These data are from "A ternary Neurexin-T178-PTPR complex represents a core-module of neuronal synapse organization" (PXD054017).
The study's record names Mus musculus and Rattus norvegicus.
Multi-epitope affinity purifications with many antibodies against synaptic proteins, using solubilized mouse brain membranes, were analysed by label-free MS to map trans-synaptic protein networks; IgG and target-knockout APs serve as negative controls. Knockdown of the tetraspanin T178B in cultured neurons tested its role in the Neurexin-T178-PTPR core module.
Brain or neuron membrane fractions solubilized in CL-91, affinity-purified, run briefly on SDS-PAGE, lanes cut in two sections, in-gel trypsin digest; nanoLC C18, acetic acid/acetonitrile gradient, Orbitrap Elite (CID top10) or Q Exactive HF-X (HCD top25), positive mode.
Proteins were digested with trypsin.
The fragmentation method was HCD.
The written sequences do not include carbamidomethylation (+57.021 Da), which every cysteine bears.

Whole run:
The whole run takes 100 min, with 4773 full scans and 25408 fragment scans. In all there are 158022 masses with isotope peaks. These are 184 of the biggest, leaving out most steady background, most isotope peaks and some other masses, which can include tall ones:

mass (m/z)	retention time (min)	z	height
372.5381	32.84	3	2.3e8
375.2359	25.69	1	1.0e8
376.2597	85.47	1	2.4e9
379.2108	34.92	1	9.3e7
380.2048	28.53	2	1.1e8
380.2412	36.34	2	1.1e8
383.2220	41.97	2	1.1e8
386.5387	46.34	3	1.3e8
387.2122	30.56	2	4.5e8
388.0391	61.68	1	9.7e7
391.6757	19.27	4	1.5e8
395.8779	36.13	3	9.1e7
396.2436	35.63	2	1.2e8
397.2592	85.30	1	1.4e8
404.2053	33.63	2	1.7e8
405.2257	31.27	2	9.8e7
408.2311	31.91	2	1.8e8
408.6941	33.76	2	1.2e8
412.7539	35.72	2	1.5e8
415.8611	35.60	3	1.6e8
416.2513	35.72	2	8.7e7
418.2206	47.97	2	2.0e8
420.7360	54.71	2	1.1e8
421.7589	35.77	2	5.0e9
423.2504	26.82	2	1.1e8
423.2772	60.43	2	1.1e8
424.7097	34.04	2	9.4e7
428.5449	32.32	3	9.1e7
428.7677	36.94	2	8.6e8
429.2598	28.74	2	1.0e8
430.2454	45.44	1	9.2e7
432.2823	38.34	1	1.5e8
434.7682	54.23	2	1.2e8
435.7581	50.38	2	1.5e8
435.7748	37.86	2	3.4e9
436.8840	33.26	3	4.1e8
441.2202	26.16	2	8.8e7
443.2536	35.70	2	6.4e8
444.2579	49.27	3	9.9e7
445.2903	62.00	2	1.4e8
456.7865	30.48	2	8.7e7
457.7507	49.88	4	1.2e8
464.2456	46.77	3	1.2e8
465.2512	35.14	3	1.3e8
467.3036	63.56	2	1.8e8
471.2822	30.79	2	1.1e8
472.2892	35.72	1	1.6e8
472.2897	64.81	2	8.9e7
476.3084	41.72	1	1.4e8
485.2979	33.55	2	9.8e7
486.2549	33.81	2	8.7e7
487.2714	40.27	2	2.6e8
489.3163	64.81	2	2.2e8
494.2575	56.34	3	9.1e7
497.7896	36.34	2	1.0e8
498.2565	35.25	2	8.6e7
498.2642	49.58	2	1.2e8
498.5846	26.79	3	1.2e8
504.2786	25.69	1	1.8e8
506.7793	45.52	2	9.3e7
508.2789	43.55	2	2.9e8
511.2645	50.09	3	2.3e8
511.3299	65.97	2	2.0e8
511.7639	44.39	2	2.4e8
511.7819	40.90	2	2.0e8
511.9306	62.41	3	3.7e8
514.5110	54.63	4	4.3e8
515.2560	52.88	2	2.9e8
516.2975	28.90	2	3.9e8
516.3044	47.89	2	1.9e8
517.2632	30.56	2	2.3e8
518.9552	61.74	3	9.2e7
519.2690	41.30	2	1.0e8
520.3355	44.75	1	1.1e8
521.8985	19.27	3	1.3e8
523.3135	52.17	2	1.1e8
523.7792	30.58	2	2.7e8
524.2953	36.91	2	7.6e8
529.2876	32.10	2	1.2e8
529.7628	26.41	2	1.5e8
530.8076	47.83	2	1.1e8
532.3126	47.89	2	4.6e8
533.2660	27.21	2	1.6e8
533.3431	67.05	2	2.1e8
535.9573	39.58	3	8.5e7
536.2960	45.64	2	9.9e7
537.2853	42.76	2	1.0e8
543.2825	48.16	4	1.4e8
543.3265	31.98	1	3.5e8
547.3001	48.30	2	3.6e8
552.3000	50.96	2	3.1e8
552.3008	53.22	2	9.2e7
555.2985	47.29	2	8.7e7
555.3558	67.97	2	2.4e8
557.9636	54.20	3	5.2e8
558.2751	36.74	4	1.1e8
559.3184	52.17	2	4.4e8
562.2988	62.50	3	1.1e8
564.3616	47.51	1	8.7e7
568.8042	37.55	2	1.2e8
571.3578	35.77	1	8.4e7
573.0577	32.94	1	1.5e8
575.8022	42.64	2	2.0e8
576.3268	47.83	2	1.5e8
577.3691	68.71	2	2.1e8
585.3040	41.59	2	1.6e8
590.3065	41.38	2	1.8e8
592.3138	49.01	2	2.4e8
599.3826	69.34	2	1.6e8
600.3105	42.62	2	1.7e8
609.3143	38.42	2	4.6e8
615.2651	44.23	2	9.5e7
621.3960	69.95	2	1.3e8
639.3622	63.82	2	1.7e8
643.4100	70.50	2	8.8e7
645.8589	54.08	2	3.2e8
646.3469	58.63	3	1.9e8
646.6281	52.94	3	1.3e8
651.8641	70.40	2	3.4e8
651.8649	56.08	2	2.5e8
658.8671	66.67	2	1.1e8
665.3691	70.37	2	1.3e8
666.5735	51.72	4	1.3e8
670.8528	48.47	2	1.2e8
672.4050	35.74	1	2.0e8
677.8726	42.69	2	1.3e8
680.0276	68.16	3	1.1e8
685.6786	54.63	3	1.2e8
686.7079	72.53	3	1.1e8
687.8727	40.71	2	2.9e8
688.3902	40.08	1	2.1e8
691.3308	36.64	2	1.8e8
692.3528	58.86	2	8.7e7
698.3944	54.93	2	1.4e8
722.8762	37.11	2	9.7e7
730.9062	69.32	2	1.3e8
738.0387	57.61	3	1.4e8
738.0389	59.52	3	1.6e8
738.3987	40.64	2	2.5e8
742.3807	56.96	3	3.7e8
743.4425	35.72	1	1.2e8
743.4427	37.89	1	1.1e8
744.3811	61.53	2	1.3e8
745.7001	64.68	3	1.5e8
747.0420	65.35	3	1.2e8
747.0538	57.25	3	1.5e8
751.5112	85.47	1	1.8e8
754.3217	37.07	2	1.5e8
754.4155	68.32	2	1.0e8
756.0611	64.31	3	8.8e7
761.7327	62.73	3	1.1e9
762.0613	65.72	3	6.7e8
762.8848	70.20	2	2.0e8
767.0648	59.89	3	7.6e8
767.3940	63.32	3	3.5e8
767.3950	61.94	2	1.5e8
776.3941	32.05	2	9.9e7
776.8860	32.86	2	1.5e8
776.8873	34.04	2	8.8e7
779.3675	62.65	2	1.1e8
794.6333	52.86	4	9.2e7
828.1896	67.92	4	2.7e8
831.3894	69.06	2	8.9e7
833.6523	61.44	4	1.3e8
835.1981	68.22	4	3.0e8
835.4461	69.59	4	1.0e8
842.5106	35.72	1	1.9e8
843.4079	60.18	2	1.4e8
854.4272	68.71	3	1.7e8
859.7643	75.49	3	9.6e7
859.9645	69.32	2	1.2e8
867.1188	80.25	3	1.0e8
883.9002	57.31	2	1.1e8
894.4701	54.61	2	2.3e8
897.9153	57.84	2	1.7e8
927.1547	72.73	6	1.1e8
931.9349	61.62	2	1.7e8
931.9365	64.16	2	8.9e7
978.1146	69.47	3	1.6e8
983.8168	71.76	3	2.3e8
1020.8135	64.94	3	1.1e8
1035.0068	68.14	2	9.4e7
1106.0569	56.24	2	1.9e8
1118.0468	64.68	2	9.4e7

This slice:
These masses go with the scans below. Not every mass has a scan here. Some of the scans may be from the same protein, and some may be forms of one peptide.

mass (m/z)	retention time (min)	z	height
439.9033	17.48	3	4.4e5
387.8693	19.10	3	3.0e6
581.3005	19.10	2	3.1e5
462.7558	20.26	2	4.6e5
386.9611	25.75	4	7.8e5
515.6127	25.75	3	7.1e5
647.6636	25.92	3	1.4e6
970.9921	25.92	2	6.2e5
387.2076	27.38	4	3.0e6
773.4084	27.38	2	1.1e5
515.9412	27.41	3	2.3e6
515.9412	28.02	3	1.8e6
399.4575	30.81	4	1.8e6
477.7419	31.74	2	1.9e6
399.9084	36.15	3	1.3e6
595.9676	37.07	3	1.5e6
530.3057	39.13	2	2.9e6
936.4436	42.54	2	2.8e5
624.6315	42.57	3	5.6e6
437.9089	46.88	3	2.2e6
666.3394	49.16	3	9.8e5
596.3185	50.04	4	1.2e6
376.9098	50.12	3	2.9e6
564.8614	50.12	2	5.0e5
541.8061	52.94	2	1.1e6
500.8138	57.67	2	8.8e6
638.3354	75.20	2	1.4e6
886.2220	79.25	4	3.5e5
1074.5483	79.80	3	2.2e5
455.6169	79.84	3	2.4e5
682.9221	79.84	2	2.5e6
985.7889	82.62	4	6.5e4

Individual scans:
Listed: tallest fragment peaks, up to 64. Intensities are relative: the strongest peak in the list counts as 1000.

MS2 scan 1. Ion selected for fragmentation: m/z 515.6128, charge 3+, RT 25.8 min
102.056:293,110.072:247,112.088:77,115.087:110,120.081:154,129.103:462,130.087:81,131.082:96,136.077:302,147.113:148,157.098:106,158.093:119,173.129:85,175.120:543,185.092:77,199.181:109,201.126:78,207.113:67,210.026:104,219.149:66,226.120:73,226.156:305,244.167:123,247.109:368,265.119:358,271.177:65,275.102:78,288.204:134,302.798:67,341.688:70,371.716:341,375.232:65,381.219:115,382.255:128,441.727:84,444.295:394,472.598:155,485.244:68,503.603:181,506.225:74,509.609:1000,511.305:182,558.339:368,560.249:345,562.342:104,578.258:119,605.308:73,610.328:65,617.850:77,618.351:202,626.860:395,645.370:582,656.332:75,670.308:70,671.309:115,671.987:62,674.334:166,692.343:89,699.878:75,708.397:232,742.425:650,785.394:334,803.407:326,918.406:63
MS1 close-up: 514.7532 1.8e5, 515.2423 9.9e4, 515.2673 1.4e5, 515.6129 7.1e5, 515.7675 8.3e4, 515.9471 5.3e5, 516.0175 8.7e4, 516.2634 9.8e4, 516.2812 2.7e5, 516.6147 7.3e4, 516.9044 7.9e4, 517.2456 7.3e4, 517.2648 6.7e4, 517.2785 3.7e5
Peaks accounted for: 175.120 is y1 +R, 288.204 is y2 +L, 444.295 is y4 +GV, 558.339 is y5 +N, 645.370 is y6 +S, 742.425 is y7 +P, 371.716 is y7²⁺, 562.342 is y10²⁺ +RPK, 375.232 is y10³⁺, 626.860 is y11²⁺ +E, 708.397 is y12²⁺ +Y, 472.598 is y12³⁺, 578.258 is b4, 803.407 is b6 +PK, 158.093 is y1-NH3, 271.177 is y2-NH3, 617.850 is y11-H2O²⁺, 618.351 is y11-NH3²⁺, 699.878 is y12-NH3²⁺, 275.102 is b2-H2O, 560.249 is b4-H2O, 785.394 is b6-H2O, 441.727 is b7-H2O²⁺, 485.244 is b8-H2O²⁺, 102.056 is a1, 265.119 is a2, 509.609 is prec-H2O³⁺, 129.103 is GV-CO internal, 157.098 is GV internal, 185.092 is PS internal, 226.156 is PK internal, 382.255 is RPK internal, 511.305 is ERPK internal, 112.088 is imm. R-NH3, 136.077 is imm. Y
Call: EYERPKPSNGVLR - 0.99
From: Solute carrier organic anion transporter family member 3A1 (Slco3a1, Q8R3L5, Mus musculus)

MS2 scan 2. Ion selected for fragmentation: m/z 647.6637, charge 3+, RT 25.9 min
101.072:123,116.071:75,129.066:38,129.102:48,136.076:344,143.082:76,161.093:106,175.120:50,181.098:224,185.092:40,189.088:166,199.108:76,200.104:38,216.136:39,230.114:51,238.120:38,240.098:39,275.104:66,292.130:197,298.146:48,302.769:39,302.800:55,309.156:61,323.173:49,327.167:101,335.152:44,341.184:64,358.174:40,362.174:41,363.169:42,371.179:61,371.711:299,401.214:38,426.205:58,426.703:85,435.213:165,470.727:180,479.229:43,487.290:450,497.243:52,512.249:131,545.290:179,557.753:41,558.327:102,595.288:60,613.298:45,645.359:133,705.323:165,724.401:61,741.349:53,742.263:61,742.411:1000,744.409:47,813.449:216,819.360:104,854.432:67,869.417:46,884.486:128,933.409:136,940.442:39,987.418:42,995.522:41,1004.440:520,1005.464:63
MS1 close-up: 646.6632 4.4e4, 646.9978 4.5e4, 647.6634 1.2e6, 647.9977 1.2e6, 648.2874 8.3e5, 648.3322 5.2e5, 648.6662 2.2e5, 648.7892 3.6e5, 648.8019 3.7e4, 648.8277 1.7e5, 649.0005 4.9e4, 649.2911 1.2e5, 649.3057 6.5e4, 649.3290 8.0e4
Peaks accounted for: 487.290 is y5, 558.327 is y6 +A, 645.359 is y7 +S, 742.411 is y8 +P, 371.711 is y8²⁺, 813.449 is y9 +A, 884.486 is y10 +A, 189.088 is b2 +ST, 129.102 is y1-H2O, 724.401 is y8-H2O, 995.522 is y11-NH3, 497.243 is b5-H2O, 161.093 is a2, 309.156 is PTQ-H2O internal, 327.167 is PTQ internal, 341.184 is PGSV internal, 358.174 is QTQ internal, 512.249 is PTQGQ internal, 613.298 is PTQGQT internal, 101.072 is imm. Q
Call: STPTQGQTQQAAPSAPGSVK - 0.90
From: Sidekick cell adhesion molecule 2 (Sdk2, A0A0G2K999, Rattus norvegicus)
Probably co-isolated: YQANNCPICR/2 at m/z 648.29, with 175.120 is y1, 292.130 is b2, 335.152 is y2, 363.169 is b3, 545.290 is y4, 705.323 is y5, 819.360 is y6, 933.409 is y7, 1004.440 is y8

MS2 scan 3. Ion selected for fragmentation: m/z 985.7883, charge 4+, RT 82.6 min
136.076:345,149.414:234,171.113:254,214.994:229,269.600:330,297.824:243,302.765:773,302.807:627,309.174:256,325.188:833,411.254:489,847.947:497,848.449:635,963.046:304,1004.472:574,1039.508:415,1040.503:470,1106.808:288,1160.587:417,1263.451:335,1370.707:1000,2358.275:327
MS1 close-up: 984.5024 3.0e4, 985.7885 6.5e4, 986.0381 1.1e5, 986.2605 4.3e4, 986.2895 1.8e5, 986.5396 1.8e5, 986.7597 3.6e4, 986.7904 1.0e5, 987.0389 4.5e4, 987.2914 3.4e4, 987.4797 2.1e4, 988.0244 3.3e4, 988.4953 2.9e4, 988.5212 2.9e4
Peaks accounted for: 411.254 is y3 +HVR, 1004.472 is y8, 1160.587 is y10 +GV, 1370.707 is y12 +PL, 847.947 is y15²⁺ +PVQ, 1039.508 is b9, 325.188 is PVQ internal, 136.076 is imm. Y, 848.449 is y15²⁺+i, 1040.503 is b9+i
Call: TATNMMYLLLIGAQVLLGIGATPVQPLGVSYIDDHVR - 0.60
From: Solute carrier organic anion transporter family member 3A1 (Slco3a1, Q8R3L5, Mus musculus), if the peptide is right

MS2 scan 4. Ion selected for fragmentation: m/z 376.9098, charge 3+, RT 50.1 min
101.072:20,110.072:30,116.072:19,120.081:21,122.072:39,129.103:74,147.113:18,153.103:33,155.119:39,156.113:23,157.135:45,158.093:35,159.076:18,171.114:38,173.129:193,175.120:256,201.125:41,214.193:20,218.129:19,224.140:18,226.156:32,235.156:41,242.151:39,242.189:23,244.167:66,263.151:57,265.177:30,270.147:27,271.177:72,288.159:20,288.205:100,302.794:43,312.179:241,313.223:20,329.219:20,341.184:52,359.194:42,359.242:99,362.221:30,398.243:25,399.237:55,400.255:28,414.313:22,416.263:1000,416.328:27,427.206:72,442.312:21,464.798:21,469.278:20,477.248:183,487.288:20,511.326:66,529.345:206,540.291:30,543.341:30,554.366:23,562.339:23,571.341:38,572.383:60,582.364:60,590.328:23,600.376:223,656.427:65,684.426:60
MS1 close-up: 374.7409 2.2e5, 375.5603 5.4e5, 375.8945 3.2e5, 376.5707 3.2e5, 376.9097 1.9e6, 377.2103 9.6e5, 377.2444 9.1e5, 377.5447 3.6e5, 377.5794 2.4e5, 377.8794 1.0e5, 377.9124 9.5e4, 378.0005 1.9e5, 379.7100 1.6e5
Peaks accounted for: 175.120 is y1 +R, 288.205 is y2 +I, 359.242 is y3 +A, 416.263 is y4 +G, 529.345 is y5 +L, 265.177 is y5²⁺, 242.189 is b2 +KL, 329.219 is b3 +S, 600.376 is b6 +LSA, 158.093 is y1-NH3, 271.177 is y2-NH3, 399.237 is y4-NH3, 511.326 is b5-H2O, 582.364 is b6-H2O, 214.193 is a2, 572.383 is a6, 159.076 is SA internal, 171.114 is LG internal, 173.129 is LS-CO internal, 201.125 is LS internal, 242.151 is ALG internal, 270.147 is SLS-H2O internal, 288.159 is SLS internal, 359.194 is SLSA internal
Call: KLSLSALGAIR - 0.99
From: Solute carrier organic anion transporter family member 3A1 (Slco3a1, Q8R3L5, Mus musculus)

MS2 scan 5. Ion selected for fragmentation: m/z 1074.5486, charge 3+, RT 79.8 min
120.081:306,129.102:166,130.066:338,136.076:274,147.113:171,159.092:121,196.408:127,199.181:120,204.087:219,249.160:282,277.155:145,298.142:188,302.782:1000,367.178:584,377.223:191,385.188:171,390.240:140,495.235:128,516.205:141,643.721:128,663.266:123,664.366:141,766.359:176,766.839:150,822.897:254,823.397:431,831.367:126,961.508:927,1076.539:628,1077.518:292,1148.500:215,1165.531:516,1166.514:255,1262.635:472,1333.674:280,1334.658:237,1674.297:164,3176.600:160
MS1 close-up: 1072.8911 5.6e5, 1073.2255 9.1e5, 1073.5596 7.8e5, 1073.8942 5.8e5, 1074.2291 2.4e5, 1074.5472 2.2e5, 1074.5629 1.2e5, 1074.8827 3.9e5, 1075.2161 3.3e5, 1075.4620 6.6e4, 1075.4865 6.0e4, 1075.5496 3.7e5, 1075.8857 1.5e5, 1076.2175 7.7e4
Peaks accounted for: 147.113 is y1 +K, 377.223 is y3 +MV, 664.366 is y6 +TSV, 961.508 is y9 +PEA, 1076.539 is y10 +D, 1262.635 is y12 +SV, 1333.674 is y13 +A, 277.155 is b2 +YI, 390.240 is b3 +L, 1165.531 is b10, 129.102 is y1-H2O, 1148.500 is b10-NH3, 249.160 is a2, 298.142 is PEA internal, 367.178 is PWT-H2O internal, 385.188 is PWT internal, 136.076 is imm. Y, 159.092 is imm. W
Call: YILEMSENNAPWTILLASVDPEATSVMVK - 0.90
From: Sidekick cell adhesion molecule 2 (Sdk2, A0A0G2K999, Rattus norvegicus)

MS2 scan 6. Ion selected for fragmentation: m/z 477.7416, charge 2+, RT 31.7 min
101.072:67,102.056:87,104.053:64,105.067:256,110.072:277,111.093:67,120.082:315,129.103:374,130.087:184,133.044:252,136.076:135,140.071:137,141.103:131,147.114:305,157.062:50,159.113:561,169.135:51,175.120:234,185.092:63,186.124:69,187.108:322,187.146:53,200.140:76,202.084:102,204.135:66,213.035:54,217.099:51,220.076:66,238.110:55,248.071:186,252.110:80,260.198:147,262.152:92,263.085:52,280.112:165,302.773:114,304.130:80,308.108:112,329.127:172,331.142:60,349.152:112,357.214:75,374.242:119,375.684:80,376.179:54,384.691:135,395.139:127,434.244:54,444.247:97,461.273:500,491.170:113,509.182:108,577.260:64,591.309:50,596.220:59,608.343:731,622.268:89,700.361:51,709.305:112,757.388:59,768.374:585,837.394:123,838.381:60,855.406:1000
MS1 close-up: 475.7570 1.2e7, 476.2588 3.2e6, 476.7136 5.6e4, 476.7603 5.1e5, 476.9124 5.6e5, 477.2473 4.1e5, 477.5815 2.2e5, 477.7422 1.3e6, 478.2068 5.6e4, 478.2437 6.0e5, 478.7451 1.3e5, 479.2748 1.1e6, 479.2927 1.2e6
Peaks accounted for: 147.114 is y1 +K, 260.198 is y2 +I, 374.242 is y3 +N, 461.273 is y4 +S, 608.343 is y5 +F, 768.374 is y6 +C, 384.691 is y6²⁺, 855.406 is y7 +S, 187.108 is b2 +VS, 129.103 is y1-H2O, 130.087 is y1-NH3, 357.214 is y3-NH3, 444.247 is y4-NH3, 375.684 is y6-H2O²⁺, 376.179 is y6-NH3²⁺, 837.394 is y7-H2O, 838.381 is y7-NH3, 329.127 is b3-H2O, 159.113 is a2, 202.084 is SN internal, 220.076 is SC-CO internal, 248.071 is SC internal, 280.112 is CF-CO internal, 308.108 is CF internal, 331.142 is FSN-H2O internal, 349.152 is FSN internal, 395.139 is SCF internal, 509.182 is CFSN internal, 120.082 is imm. F, 133.044 is imm. C(cam)
Call: VSCFSNIK - 0.99
From: Solute carrier organic anion transporter family member 3A1 (Slco3a1, Q8R3L5, Mus musculus)

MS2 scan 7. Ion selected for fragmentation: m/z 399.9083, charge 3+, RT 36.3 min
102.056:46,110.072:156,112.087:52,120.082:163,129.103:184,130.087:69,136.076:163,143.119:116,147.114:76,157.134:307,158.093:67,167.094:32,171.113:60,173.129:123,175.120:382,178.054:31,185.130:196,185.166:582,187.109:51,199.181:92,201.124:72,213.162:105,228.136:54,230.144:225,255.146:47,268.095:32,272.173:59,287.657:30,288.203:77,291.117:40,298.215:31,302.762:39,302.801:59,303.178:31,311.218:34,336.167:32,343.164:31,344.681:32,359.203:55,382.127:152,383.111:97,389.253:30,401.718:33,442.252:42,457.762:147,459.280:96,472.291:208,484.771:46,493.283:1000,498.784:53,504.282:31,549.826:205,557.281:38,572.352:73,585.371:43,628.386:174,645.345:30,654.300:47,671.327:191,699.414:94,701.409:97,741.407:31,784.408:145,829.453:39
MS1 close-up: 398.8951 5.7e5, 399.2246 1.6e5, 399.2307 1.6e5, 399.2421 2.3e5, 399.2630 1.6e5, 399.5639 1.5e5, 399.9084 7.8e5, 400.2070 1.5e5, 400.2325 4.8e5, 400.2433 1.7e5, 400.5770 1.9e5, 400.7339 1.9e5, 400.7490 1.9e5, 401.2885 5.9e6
Peaks accounted for: 175.120 is y1 +R, 459.280 is y3 +QR, 230.144 is y3²⁺, 287.657 is y4²⁺ +D, 344.681 is y5²⁺ +N, 457.762 is y7²⁺ +LI, 493.283 is y8²⁺ +A, 549.826 is y9²⁺ +I, 213.162 is b2 +VI, 158.093 is y1-NH3, 442.252 is y3-NH3, 557.281 is y4-NH3, 671.327 is y5-NH3, 336.167 is y5-NH3²⁺, 784.408 is y6-NH3, 484.771 is y8-NH3²⁺, 185.166 is a2, 157.134 is IA-CO internal, 185.130 is IA internal, 228.136 is IN internal, 298.215 is IAL internal, 343.164 is IND internal, 112.087 is imm. R-NH3
Call: VIALINDQRR - 0.99
From: Amyloid beta precursor like protein 1 (Aplp1, Q03157, Mus musculus)

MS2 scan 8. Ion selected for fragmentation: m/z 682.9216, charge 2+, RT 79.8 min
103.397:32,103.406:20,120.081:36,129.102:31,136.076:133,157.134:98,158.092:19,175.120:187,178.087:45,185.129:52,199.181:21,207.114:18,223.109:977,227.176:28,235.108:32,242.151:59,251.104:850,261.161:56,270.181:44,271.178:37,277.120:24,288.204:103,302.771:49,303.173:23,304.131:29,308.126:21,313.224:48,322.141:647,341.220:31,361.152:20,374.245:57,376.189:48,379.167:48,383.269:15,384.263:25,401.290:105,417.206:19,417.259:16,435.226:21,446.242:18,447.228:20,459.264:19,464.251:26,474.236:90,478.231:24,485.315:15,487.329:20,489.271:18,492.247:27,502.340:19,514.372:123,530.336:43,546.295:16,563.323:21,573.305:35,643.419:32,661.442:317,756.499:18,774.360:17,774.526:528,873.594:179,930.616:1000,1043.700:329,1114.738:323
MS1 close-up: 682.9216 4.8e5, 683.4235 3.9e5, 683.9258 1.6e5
Peaks accounted for: 175.120 is y1 +R, 288.204 is y2 +L, 401.290 is y3 +L, 514.372 is y4 +L, 661.442 is y5 +F, 774.526 is y6 +L, 873.594 is y7 +V, 930.616 is y8 +G, 1043.700 is y9 +L, 1114.738 is y10 +A, 251.104 is b2 +SY, 322.141 is b3 +A, 435.226 is b4 +L, 492.247 is b5 +G, 158.092 is y1-NH3, 271.178 is y2-NH3, 384.263 is y3-NH3, 304.131 is b3-H2O, 474.236 is b5-H2O, 573.305 is b6-H2O, 223.109 is a2, 464.251 is a5, 157.134 is AL-CO internal, 185.129 is AL internal, 199.181 is LL-CO internal, 207.114 is YA-CO internal, 227.176 is LL internal, 235.108 is YA internal, 242.151 is ALG internal, 261.161 is LF internal, 270.181 is LGV internal, 341.220 is ALGV internal, 374.245 is LFL internal, 383.269 is LGVL internal, 487.329 is LFLL internal, 120.081 is imm. F, 136.076 is imm. Y
Call: SYALGVLFLLLR - 0.99
From: Solute carrier organic anion transporter family member 3A1 (Slco3a1, Q8R3L5, Mus musculus)

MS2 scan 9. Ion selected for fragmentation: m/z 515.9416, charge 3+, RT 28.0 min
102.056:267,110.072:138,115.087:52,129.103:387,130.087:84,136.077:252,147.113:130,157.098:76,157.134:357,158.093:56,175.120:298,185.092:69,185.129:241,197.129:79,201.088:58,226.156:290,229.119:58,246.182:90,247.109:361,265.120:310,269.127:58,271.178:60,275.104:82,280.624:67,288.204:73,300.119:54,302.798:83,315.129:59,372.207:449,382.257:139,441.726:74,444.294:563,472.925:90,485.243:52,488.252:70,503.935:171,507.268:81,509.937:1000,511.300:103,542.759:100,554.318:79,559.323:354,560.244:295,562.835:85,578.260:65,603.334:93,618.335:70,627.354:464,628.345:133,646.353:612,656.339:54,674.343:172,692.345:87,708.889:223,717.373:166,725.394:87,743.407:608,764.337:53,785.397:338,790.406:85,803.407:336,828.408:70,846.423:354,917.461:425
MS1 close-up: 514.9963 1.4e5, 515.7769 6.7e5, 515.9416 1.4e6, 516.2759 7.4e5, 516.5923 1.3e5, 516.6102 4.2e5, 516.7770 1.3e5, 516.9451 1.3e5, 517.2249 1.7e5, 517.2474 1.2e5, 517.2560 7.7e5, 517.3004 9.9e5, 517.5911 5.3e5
Relative to scan 1, this peptide measures about 0.99 Da heavier. Recurring here: that scan's b4, b6, y1, y2 and y4. Shifted by that mass, divided by the ion's charge: scan 1's y5 to 559.323, y6 to 646.353, y7 to 743.407, y7²⁺ to 372.207, y10²⁺ to 562.835.
Peaks accounted for: 175.120 is y1 +R, 288.204 is y2 +L, 444.294 is y4 +GV, 559.323 is y5 +N(deam), 646.353 is y6 +S, 743.407 is y7 +P, 372.207 is y7²⁺, 562.835 is y10²⁺ +RPK, 627.354 is y11²⁺ +E, 708.889 is y12²⁺ +Y, 472.925 is y12³⁺, 578.260 is b4, 803.407 is b6 +PK, 158.093 is y1-NH3, 271.178 is y2-NH3, 628.345 is y6-H2O, 725.394 is y7-H2O, 554.318 is y10-NH3²⁺, 275.104 is b2-H2O, 560.244 is b4-H2O, 280.624 is b4-H2O²⁺, 785.397 is b6-H2O, 441.726 is b7-H2O²⁺, 485.243 is b8-H2O²⁺, 542.759 is b9-H2O²⁺, 102.056 is a1, 265.120 is a2, 509.937 is prec-H2O³⁺, 129.103 is GV-CO internal, 157.098 is GV internal, 185.092 is PS internal, 226.156 is PK internal, 300.119 is PSN(deam) internal, 382.257 is RPK internal, 511.300 is ERPK internal, 136.077 is imm. Y
Call: EYERPKPSN(deam)GVLR - 0.99
From: Solute carrier organic anion transporter family member 3A1 (Slco3a1, Q8R3L5, Mus musculus)

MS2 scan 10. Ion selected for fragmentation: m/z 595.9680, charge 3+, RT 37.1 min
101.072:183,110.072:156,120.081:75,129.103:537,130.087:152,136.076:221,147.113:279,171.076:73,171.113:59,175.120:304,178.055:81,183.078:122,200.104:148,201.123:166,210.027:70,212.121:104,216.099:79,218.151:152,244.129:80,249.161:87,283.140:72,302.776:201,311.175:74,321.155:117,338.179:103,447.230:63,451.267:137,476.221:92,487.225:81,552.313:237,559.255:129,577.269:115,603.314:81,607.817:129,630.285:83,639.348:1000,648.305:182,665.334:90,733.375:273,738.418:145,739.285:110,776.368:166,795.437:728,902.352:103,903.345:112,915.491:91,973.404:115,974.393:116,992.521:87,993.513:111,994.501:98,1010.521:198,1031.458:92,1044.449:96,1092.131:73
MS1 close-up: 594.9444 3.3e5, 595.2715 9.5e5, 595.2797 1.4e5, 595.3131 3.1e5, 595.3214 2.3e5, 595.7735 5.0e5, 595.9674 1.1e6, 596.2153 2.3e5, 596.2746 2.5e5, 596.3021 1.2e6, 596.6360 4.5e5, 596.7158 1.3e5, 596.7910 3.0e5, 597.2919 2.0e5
Peaks accounted for: 175.120 is y1 +R, 338.179 is y2 +Y, 451.267 is y3 +L, 552.313 is y4 +T, 639.348 is y5 +S, 738.418 is y6 +V, 795.437 is y7 +G, 1010.521 is y9 +NT, 244.129 is b2 +KD, 476.221 is b4 +TM, 577.269 is b5 +T, 648.305 is b6 +A, 776.368 is b7 +Q, 321.155 is y2-NH3, 311.175 is y5-H2O²⁺, 992.521 is y9-H2O, 993.513 is y9-NH3, 559.255 is b5-H2O, 630.285 is b6-H2O, 487.225 is b9-H2O²⁺, 1031.458 is b10-NH3, 200.104 is AQ internal, 216.099 is NT internal, 101.072 is imm. Q, 136.076 is imm. Y
Call: KDTMTAQNTGVSTLYR - 0.99
From: Catenin delta-2 (Ctnnd2, O35927, Mus musculus)

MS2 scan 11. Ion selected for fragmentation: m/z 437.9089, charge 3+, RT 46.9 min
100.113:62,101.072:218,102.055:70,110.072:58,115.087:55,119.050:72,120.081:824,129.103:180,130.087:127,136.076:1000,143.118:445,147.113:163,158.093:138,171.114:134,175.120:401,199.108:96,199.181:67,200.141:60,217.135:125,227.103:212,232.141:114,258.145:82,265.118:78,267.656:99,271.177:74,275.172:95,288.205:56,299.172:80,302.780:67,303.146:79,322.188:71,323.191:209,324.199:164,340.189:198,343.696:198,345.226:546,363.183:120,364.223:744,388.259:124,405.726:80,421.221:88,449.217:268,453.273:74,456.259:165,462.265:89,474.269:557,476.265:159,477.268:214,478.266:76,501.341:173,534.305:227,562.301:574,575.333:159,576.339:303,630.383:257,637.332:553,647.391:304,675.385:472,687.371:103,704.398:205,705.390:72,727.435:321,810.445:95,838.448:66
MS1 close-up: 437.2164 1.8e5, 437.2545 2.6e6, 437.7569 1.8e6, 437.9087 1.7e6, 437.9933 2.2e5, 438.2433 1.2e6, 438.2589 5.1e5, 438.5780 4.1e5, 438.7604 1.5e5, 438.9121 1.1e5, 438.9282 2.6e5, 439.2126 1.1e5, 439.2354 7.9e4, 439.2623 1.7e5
Peaks accounted for: 175.120 is y1 +R, 288.205 is y2 +L, 345.226 is y3 +G, 474.269 is y4 +E, 637.332 is y5 +Y, 449.217 is b3 +YRE, 562.301 is b4 +L, 675.385 is b5 +L, 838.448 is b6 +Y, 158.093 is y1-NH3, 271.177 is y2-NH3, 456.259 is y4-H2O, 303.146 is b2-NH3, 421.221 is a3, 534.305 is a4, 647.391 is a5, 102.055 is imm. E, 136.076 is imm. Y
Call: YRELLYEGLR - 0.99
From: Sidekick cell adhesion molecule 2 (Sdk2, A0A0G2K999, Rattus norvegicus)
Probably co-isolated: GLQVLMGR/2 at m/z 437.25, with 171.114 is b2, 232.141 is y2, 299.172 is b3, 363.183 is y3, 476.265 is y4, 575.333 is y5

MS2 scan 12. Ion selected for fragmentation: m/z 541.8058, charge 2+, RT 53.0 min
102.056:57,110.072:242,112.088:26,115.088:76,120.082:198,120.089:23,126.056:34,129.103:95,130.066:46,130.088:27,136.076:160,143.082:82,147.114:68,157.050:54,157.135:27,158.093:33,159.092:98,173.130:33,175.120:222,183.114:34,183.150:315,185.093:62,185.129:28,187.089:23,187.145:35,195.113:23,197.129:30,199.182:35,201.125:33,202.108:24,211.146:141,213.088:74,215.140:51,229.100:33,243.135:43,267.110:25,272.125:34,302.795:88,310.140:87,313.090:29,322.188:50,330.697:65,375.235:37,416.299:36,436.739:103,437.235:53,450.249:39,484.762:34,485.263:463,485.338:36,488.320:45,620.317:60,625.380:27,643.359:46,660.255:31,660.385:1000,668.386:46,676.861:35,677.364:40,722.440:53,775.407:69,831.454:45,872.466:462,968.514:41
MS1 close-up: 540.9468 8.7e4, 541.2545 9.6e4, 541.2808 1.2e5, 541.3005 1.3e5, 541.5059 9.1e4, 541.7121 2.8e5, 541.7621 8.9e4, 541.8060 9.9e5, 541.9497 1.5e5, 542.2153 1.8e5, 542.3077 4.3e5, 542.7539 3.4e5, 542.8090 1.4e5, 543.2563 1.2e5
Peaks accounted for: 175.120 is y1 +R, 450.249 is y3 +FQ, 660.385 is y5 +PL, 330.697 is y5²⁺, 775.407 is y6 +D, 872.466 is y7 +P, 436.739 is y7²⁺, 485.263 is y8²⁺ +P, 211.146 is b2 +LP, 158.093 is y1-NH3, 643.359 is y5-NH3, 183.150 is a2, 185.093 is PD-CO internal, 195.113 is PP internal, 213.088 is PD internal, 310.140 is PPD internal, 112.088 is imm. R-NH3, 120.082 is imm. F
Call: LPPDPLFQR - 0.99
From: Leucine-rich repeat and fibronectin type-III domain-containing protein 5 (Lrfn5, Q8BXA0, Mus musculus)

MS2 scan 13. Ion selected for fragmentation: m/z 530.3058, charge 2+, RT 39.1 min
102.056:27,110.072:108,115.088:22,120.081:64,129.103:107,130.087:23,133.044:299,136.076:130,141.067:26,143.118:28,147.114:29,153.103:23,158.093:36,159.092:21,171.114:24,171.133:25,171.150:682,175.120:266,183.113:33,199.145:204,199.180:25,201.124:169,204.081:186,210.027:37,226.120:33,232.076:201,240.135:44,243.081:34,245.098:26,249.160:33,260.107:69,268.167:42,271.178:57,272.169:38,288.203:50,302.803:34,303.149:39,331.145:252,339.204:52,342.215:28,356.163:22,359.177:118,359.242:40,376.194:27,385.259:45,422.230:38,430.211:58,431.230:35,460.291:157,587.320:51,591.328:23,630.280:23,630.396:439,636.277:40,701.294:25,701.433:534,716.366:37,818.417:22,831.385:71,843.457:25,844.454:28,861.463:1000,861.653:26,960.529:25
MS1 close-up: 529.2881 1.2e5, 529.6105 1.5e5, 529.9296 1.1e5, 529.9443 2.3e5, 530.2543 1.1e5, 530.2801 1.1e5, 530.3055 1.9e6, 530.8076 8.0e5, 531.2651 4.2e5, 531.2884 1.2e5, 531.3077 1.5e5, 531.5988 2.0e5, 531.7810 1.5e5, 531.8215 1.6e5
Peaks accounted for: 175.120 is y1 +R, 288.203 is y2 +L, 359.242 is y3 +A, 460.291 is y4 +T, 630.396 is y6 +VA, 701.433 is y7 +A, 861.463 is y8 +C, 960.529 is y9 +V, 199.145 is b2 +VV, 359.177 is b3 +C, 430.211 is b4 +A, 158.093 is y1-NH3, 271.178 is y2-NH3, 342.215 is y3-NH3, 843.457 is y8-H2O, 422.230 is y8-H2O²⁺, 171.150 is a2, 143.118 is AV-CO internal, 171.114 is AV internal, 204.081 is CA-CO internal, 232.076 is CA internal, 260.107 is VC internal, 331.145 is VCA internal, 133.044 is imm. C(cam)
Call: VVCAVATALR - 0.99
From: Catenin delta-2 (Ctnnd2, O35927, Mus musculus)

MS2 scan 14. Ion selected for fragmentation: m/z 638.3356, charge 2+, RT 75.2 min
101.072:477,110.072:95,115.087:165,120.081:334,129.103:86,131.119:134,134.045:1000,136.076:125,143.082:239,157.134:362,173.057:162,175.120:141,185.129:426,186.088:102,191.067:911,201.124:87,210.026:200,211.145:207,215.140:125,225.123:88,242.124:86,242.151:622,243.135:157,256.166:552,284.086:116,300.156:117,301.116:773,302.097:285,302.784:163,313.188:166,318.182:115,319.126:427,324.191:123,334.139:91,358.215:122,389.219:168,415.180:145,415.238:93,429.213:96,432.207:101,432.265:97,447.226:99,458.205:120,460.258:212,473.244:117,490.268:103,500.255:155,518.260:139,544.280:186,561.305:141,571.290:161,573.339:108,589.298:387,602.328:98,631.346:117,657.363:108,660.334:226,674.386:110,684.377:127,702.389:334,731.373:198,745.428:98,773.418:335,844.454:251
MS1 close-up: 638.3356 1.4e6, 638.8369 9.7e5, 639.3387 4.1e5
Peaks accounted for: 134.045 is y1 +D, 191.067 is y2 +G, 319.126 is y3 +Q, 432.207 is y4 +L, 143.082 is b2 +AA, 256.166 is b3 +L, 589.298 is b6 +EGF, 702.389 is b7 +L, 773.418 is b8 +A, 844.454 is b9 +A, 173.057 is y2-H2O, 301.116 is y3-H2O, 302.097 is y3-NH3, 415.180 is y4-NH3, 571.290 is b6-H2O, 684.377 is b7-H2O, 115.087 is a2, 561.305 is a6, 674.386 is a7, 745.428 is a8, 157.134 is AL-CO internal, 185.129 is AL internal, 186.088 is QG internal, 215.140 is LE-CO internal, 225.123 is LE-H2O internal, 242.151 is LQ internal, 243.135 is LE internal, 300.156 is LEG internal, 313.188 is ALQ internal, 318.182 is GFL internal, 334.139 is EGF internal, 389.219 is GFLA internal, 447.226 is LEGF internal, 101.072 is imm. Q, 120.081 is imm. F
Call: AALEGFLAALQGD - 0.99
From: Amyloid beta precursor like protein 1 (Aplp1, Q03157, Mus musculus)

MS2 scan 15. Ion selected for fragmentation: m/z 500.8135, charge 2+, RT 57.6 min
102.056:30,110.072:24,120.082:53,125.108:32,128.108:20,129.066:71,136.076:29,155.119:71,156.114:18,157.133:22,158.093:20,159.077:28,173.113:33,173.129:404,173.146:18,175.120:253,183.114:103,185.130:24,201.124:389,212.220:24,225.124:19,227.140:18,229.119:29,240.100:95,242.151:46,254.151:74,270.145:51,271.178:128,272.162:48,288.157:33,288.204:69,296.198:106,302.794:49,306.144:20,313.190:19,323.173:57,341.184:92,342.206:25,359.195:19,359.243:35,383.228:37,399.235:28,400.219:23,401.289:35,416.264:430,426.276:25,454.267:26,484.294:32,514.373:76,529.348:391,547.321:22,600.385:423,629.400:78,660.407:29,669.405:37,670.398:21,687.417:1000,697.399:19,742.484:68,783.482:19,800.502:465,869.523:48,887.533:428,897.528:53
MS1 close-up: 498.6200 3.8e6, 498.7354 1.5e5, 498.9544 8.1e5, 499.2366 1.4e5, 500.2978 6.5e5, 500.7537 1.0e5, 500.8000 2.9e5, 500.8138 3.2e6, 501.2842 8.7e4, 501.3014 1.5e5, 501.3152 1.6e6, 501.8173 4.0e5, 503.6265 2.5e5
Against scan 4, the neutral mass is about 128.10 Da lighter. Recurring here: that scan's y1, y2, y3, y4 and y5. Moved by the same mass: scan 4's b3 to 201.124 (b2 here).
Peaks accounted for: 175.120 is y1 +R, 288.204 is y2 +I, 359.243 is y3 +A, 416.264 is y4 +G, 529.348 is y5 +L, 600.385 is y6 +A, 687.417 is y7 +S, 800.502 is y8 +L, 887.533 is y9 +S, 201.124 is b2 +LS, 158.093 is y1-NH3, 271.178 is y2-NH3, 399.235 is y4-NH3, 669.405 is y7-H2O, 783.482 is y8-NH3, 869.523 is y9-H2O, 183.114 is b2-H2O, 296.198 is b3-H2O, 383.228 is b4-H2O, 454.267 is b5-H2O, 173.129 is a2, 129.066 is GA internal, 157.133 is AL-CO internal, 159.077 is SA internal, 185.130 is AL internal, 242.151 is ALG internal, 254.151 is LSA-H2O internal, 270.145 is SLS-H2O internal, 272.162 is LSA internal, 288.157 is SLS internal, 313.190 is ALGA internal, 359.195 is SLSA internal
Call: LSLSALGAIR - 0.99
From: Solute carrier organic anion transporter family member 3A1 (Slco3a1, Q8R3L5, Mus musculus)

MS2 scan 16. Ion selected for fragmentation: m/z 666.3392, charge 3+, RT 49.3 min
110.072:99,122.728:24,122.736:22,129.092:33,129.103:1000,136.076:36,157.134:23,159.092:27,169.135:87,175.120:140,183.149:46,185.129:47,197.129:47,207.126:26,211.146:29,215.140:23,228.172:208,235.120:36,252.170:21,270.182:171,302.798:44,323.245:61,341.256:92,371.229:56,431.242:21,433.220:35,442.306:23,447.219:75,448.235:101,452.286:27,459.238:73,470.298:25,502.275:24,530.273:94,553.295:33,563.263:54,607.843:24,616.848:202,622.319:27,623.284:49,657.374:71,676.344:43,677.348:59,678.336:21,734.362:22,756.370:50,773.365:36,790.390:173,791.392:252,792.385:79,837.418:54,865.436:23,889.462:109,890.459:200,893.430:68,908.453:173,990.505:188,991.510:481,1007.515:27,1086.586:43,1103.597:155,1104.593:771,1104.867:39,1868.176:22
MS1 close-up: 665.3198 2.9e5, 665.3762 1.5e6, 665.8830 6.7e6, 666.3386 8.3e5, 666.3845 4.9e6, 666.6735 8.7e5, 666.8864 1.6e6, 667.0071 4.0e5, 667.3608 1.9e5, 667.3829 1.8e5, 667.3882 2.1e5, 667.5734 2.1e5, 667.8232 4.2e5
Peaks accounted for: 175.120 is y1 +R, 623.284 is y5, 837.418 is y7 +TL, 908.453 is y8 +A, 1007.515 is y9 +V, 734.362 is y13²⁺, 459.238 is b4, 530.273 is b5 +A, 756.370 is b7 +PE, 893.430 is b8 +H, 447.219 is b8²⁺, 990.505 is y9-NH3, 622.319 is b12-H2O²⁺, 197.129 is a2, 431.242 is a4, 865.436 is a8, 110.072 is imm. H
Call: (pyro)-QLPHAPEHPVATLSTMER - 0.99
From: Sidekick cell adhesion molecule 2 (Sdk2, A0A0G2K999, Rattus norvegicus)
Probably co-isolated: VKLTVNLDCIR/2 at m/z 665.88, with 228.172 is b2, 341.256 is b3, 442.306 is b4, 448.235 is y3, 563.263 is y4, 676.344 is y5, 790.390 is y6, 889.462 is y7, 1103.597 is y9

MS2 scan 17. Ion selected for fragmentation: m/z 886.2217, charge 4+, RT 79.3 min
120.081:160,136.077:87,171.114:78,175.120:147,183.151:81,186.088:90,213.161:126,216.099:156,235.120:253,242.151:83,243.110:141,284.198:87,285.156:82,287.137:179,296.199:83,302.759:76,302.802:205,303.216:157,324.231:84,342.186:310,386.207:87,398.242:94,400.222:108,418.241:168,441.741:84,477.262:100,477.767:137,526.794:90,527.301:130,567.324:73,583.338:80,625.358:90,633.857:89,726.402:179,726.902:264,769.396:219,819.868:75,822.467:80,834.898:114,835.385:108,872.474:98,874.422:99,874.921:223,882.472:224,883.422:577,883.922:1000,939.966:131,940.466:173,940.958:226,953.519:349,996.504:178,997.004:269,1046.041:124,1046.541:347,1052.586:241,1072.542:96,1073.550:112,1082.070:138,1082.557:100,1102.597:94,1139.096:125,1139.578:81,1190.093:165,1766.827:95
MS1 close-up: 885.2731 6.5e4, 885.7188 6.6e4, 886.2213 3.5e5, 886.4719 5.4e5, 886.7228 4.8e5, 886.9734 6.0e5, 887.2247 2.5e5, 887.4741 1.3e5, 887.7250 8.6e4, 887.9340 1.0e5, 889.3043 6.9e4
Peaks accounted for: 303.216 is y2 +RK, 418.241 is y3 +D, 1072.542 is y9, 834.898 is y14²⁺, 883.422 is y15²⁺ +P, 939.966 is y16²⁺ +I, 996.504 is y17²⁺ +I, 1046.041 is y18²⁺ +V, 342.186 is b3 +MPI, 583.338 is b5 +IQ, 769.396 is b7 +DA, 882.472 is b8 +L, 953.519 is b9 +A, 1052.586 is b10 +V, 874.422 is y15-H2O²⁺, 874.921 is y15-NH3²⁺, 284.198 is LAV internal, 285.156 is NAV internal, 287.137 is TNA internal, 324.231 is PII internal, 386.207 is TNAV internal, 398.242 is NAVI internal, 400.222 is LTNA internal, 883.922 is y15²⁺+i, 940.466 is y16²⁺+i, 997.004 is y17²⁺+i, 1073.550 is y9+i
Call: MPIIQDALAVLTNAVIIPHSGWENSPLQDDRK - 0.85
From: Catenin delta-2 (Ctnnd2, O35927, Mus musculus)

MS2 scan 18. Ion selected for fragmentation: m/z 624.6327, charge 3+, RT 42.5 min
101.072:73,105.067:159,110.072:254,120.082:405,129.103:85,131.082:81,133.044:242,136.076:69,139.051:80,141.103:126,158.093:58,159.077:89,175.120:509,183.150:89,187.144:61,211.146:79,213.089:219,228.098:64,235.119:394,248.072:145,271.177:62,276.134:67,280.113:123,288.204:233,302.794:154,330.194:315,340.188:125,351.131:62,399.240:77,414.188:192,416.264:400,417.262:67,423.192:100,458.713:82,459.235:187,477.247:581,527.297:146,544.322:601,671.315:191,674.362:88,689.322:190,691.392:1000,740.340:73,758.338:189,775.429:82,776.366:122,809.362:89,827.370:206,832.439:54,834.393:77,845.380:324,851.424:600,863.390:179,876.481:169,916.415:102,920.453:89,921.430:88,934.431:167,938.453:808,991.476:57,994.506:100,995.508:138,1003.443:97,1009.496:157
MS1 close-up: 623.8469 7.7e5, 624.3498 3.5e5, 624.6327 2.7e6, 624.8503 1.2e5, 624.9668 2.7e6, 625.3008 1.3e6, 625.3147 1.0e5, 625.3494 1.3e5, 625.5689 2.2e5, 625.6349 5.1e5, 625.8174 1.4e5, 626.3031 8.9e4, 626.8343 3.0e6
Peaks accounted for: 175.120 is y1 +R, 288.204 is y2 +L, 416.264 is y3 +Q, 544.322 is y4 +Q, 691.392 is y5 +F, 851.424 is y6 +C, 938.453 is y7 +S, 1009.496 is y8 +A, 235.119 is b2 +HP, 477.247 is b4 +LE, 689.322 is b6 +PD, 776.366 is b7 +S, 863.390 is b8 +S, 934.431 is b9 +A, 158.093 is y1-NH3, 271.177 is y2-NH3, 399.240 is y3-NH3, 527.297 is y4-NH3, 674.362 is y5-NH3, 834.393 is y6-NH3, 920.453 is y7-H2O, 921.430 is y7-NH3, 991.476 is y8-H2O, 330.194 is b3-H2O, 459.235 is b4-H2O, 671.315 is b6-H2O, 845.380 is b8-H2O, 423.192 is b8-H2O²⁺, 916.415 is b9-H2O, 458.713 is b9-H2O²⁺, 1003.443 is b10-H2O, 131.082 is SA-CO internal, 159.077 is SA internal, 183.150 is PL-CO internal, 211.146 is PL internal, 213.089 is PD internal, 248.072 is SC internal, 276.134 is FQ internal, 340.188 is PLE internal, 101.072 is imm. Q, 110.072 is imm. H, 120.082 is imm. F, 133.044 is imm. C(cam)
Call: HPLEPDSSASCFQQLR - 0.99
From: Solute carrier organic anion transporter family member 3A1 (Slco3a1, Q8R3L5, Mus musculus)

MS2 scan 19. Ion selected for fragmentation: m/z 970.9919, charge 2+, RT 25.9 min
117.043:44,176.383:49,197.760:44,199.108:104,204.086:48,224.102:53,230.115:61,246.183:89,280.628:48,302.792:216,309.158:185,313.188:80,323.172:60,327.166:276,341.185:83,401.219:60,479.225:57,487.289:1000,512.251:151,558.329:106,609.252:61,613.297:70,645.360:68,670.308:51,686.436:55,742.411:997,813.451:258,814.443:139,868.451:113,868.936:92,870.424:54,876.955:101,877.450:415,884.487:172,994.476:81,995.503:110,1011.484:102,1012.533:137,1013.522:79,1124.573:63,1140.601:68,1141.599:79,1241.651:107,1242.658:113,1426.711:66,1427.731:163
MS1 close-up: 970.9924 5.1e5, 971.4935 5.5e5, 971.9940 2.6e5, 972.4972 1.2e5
The same neutral mass as scan 2, in a different charge state and at about the same time. Recurring here: scan 2's y5, y6, y7, y8, y9 and y10.
Peaks accounted for: 246.183 is y2 +VK, 487.289 is y5 +PGS, 558.329 is y6 +A, 645.360 is y7 +S, 742.411 is y8 +P, 813.451 is y9 +A, 884.487 is y10 +A, 1012.533 is y11 +Q, 1140.601 is y12 +Q, 1241.651 is y13 +T, 876.955 is y18²⁺, 199.108 is TP internal, 230.115 is TQ internal, 309.158 is PTQ-H2O internal, 327.166 is PTQ internal, 341.185 is PGSV internal, 512.251 is PTQGQ internal, 613.297 is PTQGQT internal, 1141.599 is y12+i, 1242.658 is y13+i
Call: STPTQGQTQQAAPSAPGSVK - 0.99
From: Sidekick cell adhesion molecule 2 (Sdk2, A0A0G2K999, Rattus norvegicus)

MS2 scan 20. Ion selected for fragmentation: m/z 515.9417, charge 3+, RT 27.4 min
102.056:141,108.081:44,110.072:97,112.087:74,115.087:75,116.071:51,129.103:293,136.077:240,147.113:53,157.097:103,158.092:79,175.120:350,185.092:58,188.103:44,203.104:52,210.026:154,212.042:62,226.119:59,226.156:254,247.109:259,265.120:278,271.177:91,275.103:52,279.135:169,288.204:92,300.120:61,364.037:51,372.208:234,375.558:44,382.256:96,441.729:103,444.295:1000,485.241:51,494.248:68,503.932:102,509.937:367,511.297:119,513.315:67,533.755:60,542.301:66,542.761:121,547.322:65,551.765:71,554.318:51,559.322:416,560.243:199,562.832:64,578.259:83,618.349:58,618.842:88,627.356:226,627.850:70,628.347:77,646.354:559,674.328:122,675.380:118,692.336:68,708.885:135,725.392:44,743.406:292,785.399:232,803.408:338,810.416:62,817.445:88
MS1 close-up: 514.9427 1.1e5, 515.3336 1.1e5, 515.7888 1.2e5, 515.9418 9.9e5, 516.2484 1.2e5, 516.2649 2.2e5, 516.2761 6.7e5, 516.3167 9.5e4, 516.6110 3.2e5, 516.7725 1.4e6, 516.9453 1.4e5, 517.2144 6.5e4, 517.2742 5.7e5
The same precursor as scan 9. Recurring here: scan 9's y4, y5, y6, y7, y7²⁺, y10²⁺, y11²⁺ and y12²⁺.
Peaks accounted for: 175.120 is y1 +R, 288.204 is y2 +L, 444.295 is y4 +GV, 559.322 is y5 +N(deam), 646.354 is y6 +S, 743.406 is y7 +P, 372.208 is y7²⁺, 562.832 is y10²⁺ +RPK, 375.558 is y10³⁺, 627.356 is y11²⁺ +E, 708.885 is y12²⁺ +Y, 578.259 is b4, 803.408 is b6 +PK, 494.248 is b8²⁺ +PS, 551.765 is b9²⁺ +N(deam), 158.092 is y1-NH3, 271.177 is y2-NH3, 542.301 is y5-NH3, 628.347 is y6-H2O, 725.392 is y7-H2O, 554.318 is y10-NH3²⁺, 618.349 is y11-H2O²⁺, 618.842 is y11-NH3²⁺, 275.103 is b2-H2O, 785.399 is b6-H2O, 441.729 is b7-H2O²⁺, 485.241 is b8-H2O²⁺, 542.761 is b9-H2O²⁺, 102.056 is a1, 265.120 is a2, 509.937 is prec-H2O³⁺, 129.103 is GV-CO internal, 157.097 is GV internal, 185.092 is PS internal, 226.156 is PK internal, 300.120 is PSN(deam) internal, 382.256 is RPK internal, 511.297 is ERPK internal, 112.087 is imm. R-NH3, 136.077 is imm. Y
Call: EYERPKPSN(deam)GVLR - 0.99
From: Solute carrier organic anion transporter family member 3A1 (Slco3a1, Q8R3L5, Mus musculus)

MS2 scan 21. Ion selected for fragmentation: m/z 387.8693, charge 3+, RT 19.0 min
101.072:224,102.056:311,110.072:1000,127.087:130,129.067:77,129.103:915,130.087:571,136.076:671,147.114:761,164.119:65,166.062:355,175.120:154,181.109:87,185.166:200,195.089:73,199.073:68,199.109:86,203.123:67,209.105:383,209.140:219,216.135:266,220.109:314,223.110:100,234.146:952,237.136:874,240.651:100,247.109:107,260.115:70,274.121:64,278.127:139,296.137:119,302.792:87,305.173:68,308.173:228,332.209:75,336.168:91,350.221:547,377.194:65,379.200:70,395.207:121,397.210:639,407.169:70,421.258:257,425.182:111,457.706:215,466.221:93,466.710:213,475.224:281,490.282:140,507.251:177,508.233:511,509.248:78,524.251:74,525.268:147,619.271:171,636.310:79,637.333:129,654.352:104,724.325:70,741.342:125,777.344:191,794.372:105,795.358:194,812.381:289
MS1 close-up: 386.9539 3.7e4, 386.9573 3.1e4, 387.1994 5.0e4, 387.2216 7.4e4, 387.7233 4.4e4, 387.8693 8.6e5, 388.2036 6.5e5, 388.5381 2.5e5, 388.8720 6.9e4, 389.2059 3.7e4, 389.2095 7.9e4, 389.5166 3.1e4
Peaks accounted for: 147.114 is y1 +K, 234.146 is y2 +S, 397.210 is y3 +Y, 199.109 is y3²⁺, 525.268 is y4 +Q, 741.342 is y6 +SE, 812.381 is y7 +A, 475.224 is y8²⁺ +H, 350.221 is b3 +LVH, 421.258 is b4 +A, 637.333 is b6 +SE, 129.103 is y1-H2O, 130.087 is y1-NH3, 216.135 is y2-H2O, 379.200 is y3-H2O, 724.325 is y6-NH3, 794.372 is y7-H2O, 795.358 is y7-NH3, 466.221 is y8-H2O²⁺, 466.710 is y8-NH3²⁺, 332.209 is b3-H2O, 490.282 is b5-H2O, 185.166 is a2, 181.109 is HA-CO internal, 209.105 is HA internal, 209.140 is VH-CO internal, 237.136 is VH internal, 278.127 is HAS-H2O internal, 296.137 is HAS internal, 308.173 is VHA internal, 395.207 is VHAS internal, 425.182 is HASE internal, 101.072 is imm. Q, 102.056 is imm. E, 110.072 is imm. H, 136.076 is imm. Y
Call: LVHASEQYSK - 0.99
From: Catenin delta-2 (Ctnnd2, O35927, Mus musculus)

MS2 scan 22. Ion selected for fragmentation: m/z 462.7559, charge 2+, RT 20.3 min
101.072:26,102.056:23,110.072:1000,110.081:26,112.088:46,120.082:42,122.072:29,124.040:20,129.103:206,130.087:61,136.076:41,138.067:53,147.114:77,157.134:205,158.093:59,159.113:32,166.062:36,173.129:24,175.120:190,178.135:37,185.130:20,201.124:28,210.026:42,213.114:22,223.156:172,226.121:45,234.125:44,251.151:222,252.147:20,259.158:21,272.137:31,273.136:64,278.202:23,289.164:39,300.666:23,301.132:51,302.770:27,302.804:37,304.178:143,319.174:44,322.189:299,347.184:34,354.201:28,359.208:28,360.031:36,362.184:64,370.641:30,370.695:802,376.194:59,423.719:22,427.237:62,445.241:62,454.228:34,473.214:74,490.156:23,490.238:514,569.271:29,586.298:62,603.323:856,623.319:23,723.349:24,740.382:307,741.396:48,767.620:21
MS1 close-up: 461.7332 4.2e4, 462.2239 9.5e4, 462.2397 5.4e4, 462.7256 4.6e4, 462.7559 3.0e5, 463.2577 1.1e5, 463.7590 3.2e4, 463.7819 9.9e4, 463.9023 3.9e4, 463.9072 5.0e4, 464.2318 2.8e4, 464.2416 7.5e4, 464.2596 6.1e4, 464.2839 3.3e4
Peaks accounted for: 175.120 is y1 +R, 289.164 is y2 +N, 376.194 is y3 +S, 490.238 is y4 +N, 603.323 is y5 +L, 740.382 is y6 +H, 370.695 is y6²⁺, 427.237 is y7²⁺ +L, 185.130 is b2 +AL, 322.189 is b3 +H, 158.093 is y1-NH3, 272.137 is y2-NH3, 473.214 is y4-NH3, 586.298 is y5-NH3, 362.184 is y6-NH3²⁺, 304.178 is b3-H2O, 157.134 is a2, 223.156 is LH-CO internal, 251.151 is LH internal, 110.072 is imm. H, 112.088 is imm. R-NH3
Call: ALHLNSNR - 0.99
From: Leucine-rich repeat and fibronectin type-III domain-containing protein 5 (Lrfn5, Q8BXA0, Mus musculus)

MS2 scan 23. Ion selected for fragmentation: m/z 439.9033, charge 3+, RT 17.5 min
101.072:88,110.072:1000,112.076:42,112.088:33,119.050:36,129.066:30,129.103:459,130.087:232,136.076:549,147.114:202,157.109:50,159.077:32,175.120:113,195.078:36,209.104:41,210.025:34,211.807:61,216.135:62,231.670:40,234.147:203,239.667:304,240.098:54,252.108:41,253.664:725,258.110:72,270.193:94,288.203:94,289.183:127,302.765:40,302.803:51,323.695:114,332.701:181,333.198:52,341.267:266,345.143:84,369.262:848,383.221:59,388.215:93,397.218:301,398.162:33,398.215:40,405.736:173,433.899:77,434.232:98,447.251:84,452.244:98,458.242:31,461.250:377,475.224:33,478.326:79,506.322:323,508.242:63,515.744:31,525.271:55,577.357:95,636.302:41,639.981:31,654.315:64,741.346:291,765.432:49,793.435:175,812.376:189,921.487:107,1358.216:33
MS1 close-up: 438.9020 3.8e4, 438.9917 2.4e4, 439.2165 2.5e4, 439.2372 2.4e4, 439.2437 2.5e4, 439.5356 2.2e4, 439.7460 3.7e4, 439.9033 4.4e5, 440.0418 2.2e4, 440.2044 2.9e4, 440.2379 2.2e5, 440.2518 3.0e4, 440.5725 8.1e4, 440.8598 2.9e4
Compared with scan 21, this peptide measures about 156.10 Da heavier. The peaks in common include scan 21's y1, y2, y4, y6, y7 and y8²⁺. Moved by the same mass: scan 21's b3 to 506.322 (b4 here), b4 to 577.357 (b5 here), b6 to 793.435 (b7 here).
Peaks accounted for: 147.114 is y1 +K, 234.147 is y2 +S, 525.271 is y4 +QY, 654.315 is y5 +E, 741.346 is y6 +S, 812.376 is y7 +A, 475.224 is y8²⁺ +H, 270.193 is b2 +RL, 369.262 is b3 +V, 506.322 is b4 +H, 253.664 is b4²⁺, 577.357 is b5 +A, 289.183 is b5²⁺, 332.701 is b6²⁺ +S, 793.435 is b7 +E, 397.218 is b7²⁺, 921.487 is b8 +Q, 461.250 is b8²⁺, 129.103 is y1-H2O, 130.087 is y1-NH3, 216.135 is y2-H2O, 508.242 is y4-NH3, 636.302 is y5-H2O, 323.695 is b6-H2O²⁺, 388.215 is b7-H2O²⁺, 452.244 is b8-H2O²⁺, 341.267 is a3, 478.326 is a4, 433.899 is prec-H2O³⁺, 434.232 is prec-NH3³⁺, 159.077 is AS internal, 209.104 is HA internal, 240.098 is EQ-H2O internal, 258.110 is EQ internal, 345.143 is SEQ internal, 101.072 is imm. Q, 110.072 is imm. H, 112.088 is imm. R-NH3, 136.076 is imm. Y
Call: RLVHASEQYSK - 0.99
From: Catenin delta-2 (Ctnnd2, O35927, Mus musculus)

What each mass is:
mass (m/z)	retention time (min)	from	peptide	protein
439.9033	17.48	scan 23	RLVHASEQYSK	Ctnnd2
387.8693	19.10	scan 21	LVHASEQYSK	Ctnnd2
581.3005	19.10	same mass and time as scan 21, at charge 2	LVHASEQYSK	Ctnnd2
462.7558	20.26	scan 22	ALHLNSNR	Lrfn5
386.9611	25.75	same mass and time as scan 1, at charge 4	EYERPKPSNGVLR	Slco3a1
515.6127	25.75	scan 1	EYERPKPSNGVLR	Slco3a1
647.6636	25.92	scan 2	STPTQGQTQQAAPSAPGSVK	Sdk2
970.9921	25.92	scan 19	STPTQGQTQQAAPSAPGSVK	Sdk2
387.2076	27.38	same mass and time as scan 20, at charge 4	EYERPKPSN(deam)GVLR	Slco3a1
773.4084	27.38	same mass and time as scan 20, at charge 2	EYERPKPSN(deam)GVLR	Slco3a1
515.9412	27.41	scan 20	EYERPKPSN(deam)GVLR	Slco3a1
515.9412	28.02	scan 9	EYERPKPSN(deam)GVLR	Slco3a1
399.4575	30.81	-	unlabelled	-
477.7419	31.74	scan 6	VSCFSNIK	Slco3a1
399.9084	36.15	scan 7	VIALINDQRR	Aplp1
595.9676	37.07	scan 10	KDTMTAQNTGVSTLYR	Ctnnd2
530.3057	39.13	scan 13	VVCAVATALR	Ctnnd2
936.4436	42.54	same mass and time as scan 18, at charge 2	HPLEPDSSASCFQQLR	Slco3a1
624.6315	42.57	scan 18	HPLEPDSSASCFQQLR	Slco3a1
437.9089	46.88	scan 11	YRELLYEGLR	Sdk2
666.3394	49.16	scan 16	(pyro)-QLPHAPEHPVATLSTMER	Sdk2
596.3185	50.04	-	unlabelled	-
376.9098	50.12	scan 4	KLSLSALGAIR	Slco3a1
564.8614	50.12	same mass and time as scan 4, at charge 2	KLSLSALGAIR	Slco3a1
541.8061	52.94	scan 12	LPPDPLFQR	Lrfn5
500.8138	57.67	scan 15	LSLSALGAIR	Slco3a1
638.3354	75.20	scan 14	AALEGFLAALQGD	Aplp1
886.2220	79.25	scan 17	MPIIQDALAVLTNAVIIPHSGWENSPLQDDRK	Ctnnd2
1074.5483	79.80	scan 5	YILEMSENNAPWTILLASVDPEATSVMVK	Sdk2
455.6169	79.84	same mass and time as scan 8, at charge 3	SYALGVLFLLLR	Slco3a1
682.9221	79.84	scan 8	SYALGVLFLLLR	Slco3a1
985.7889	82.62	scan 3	TATNMMYLLLIGAQVLLGIGATPVQPLGVSYIDDHVR (uncertain)	Slco3a1, if the peptide is right

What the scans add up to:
- Scans 1, 4, 6, 8, 9, 15, 18 and 20: 6 peptides of Solute carrier organic anion transporter family member 3A1 (Slco3a1, Q8R3L5, Mus musculus). These scans cover residues 33-40, 308-336, 412-422 and 571-582 of its 710 residues. Scan 3 may belong here too.
- Scans 2, 5, 11, 16 and 19: 4 peptides of Sidekick cell adhesion molecule 2 (Sdk2, A0A0G2K999, Rattus norvegicus). These scans cover residues 591-608, 628-656, 1544-1553 and 1715-1734 of its 2175 residues.
- Scans 7 and 14: 2 peptides of Amyloid beta precursor like protein 1 (Aplp1, Q03157, Mus musculus). These scans cover residues 384-406 of its 654 residues.
- Scans 10, 13, 17, 21 and 23: 5 peptides of Catenin delta-2 (Ctnnd2, O35927, Mus musculus). These scans cover residues 361-371, 669-700, 930-939 and 1132-1147 of its 1247 residues.
- Scans 12 and 22: 2 peptides of Leucine-rich repeat and fibronectin type-III domain-containing protein 5 (Lrfn5, Q8BXA0, Mus musculus). These scans cover residues 103-110 and 210-218 of its 719 residues.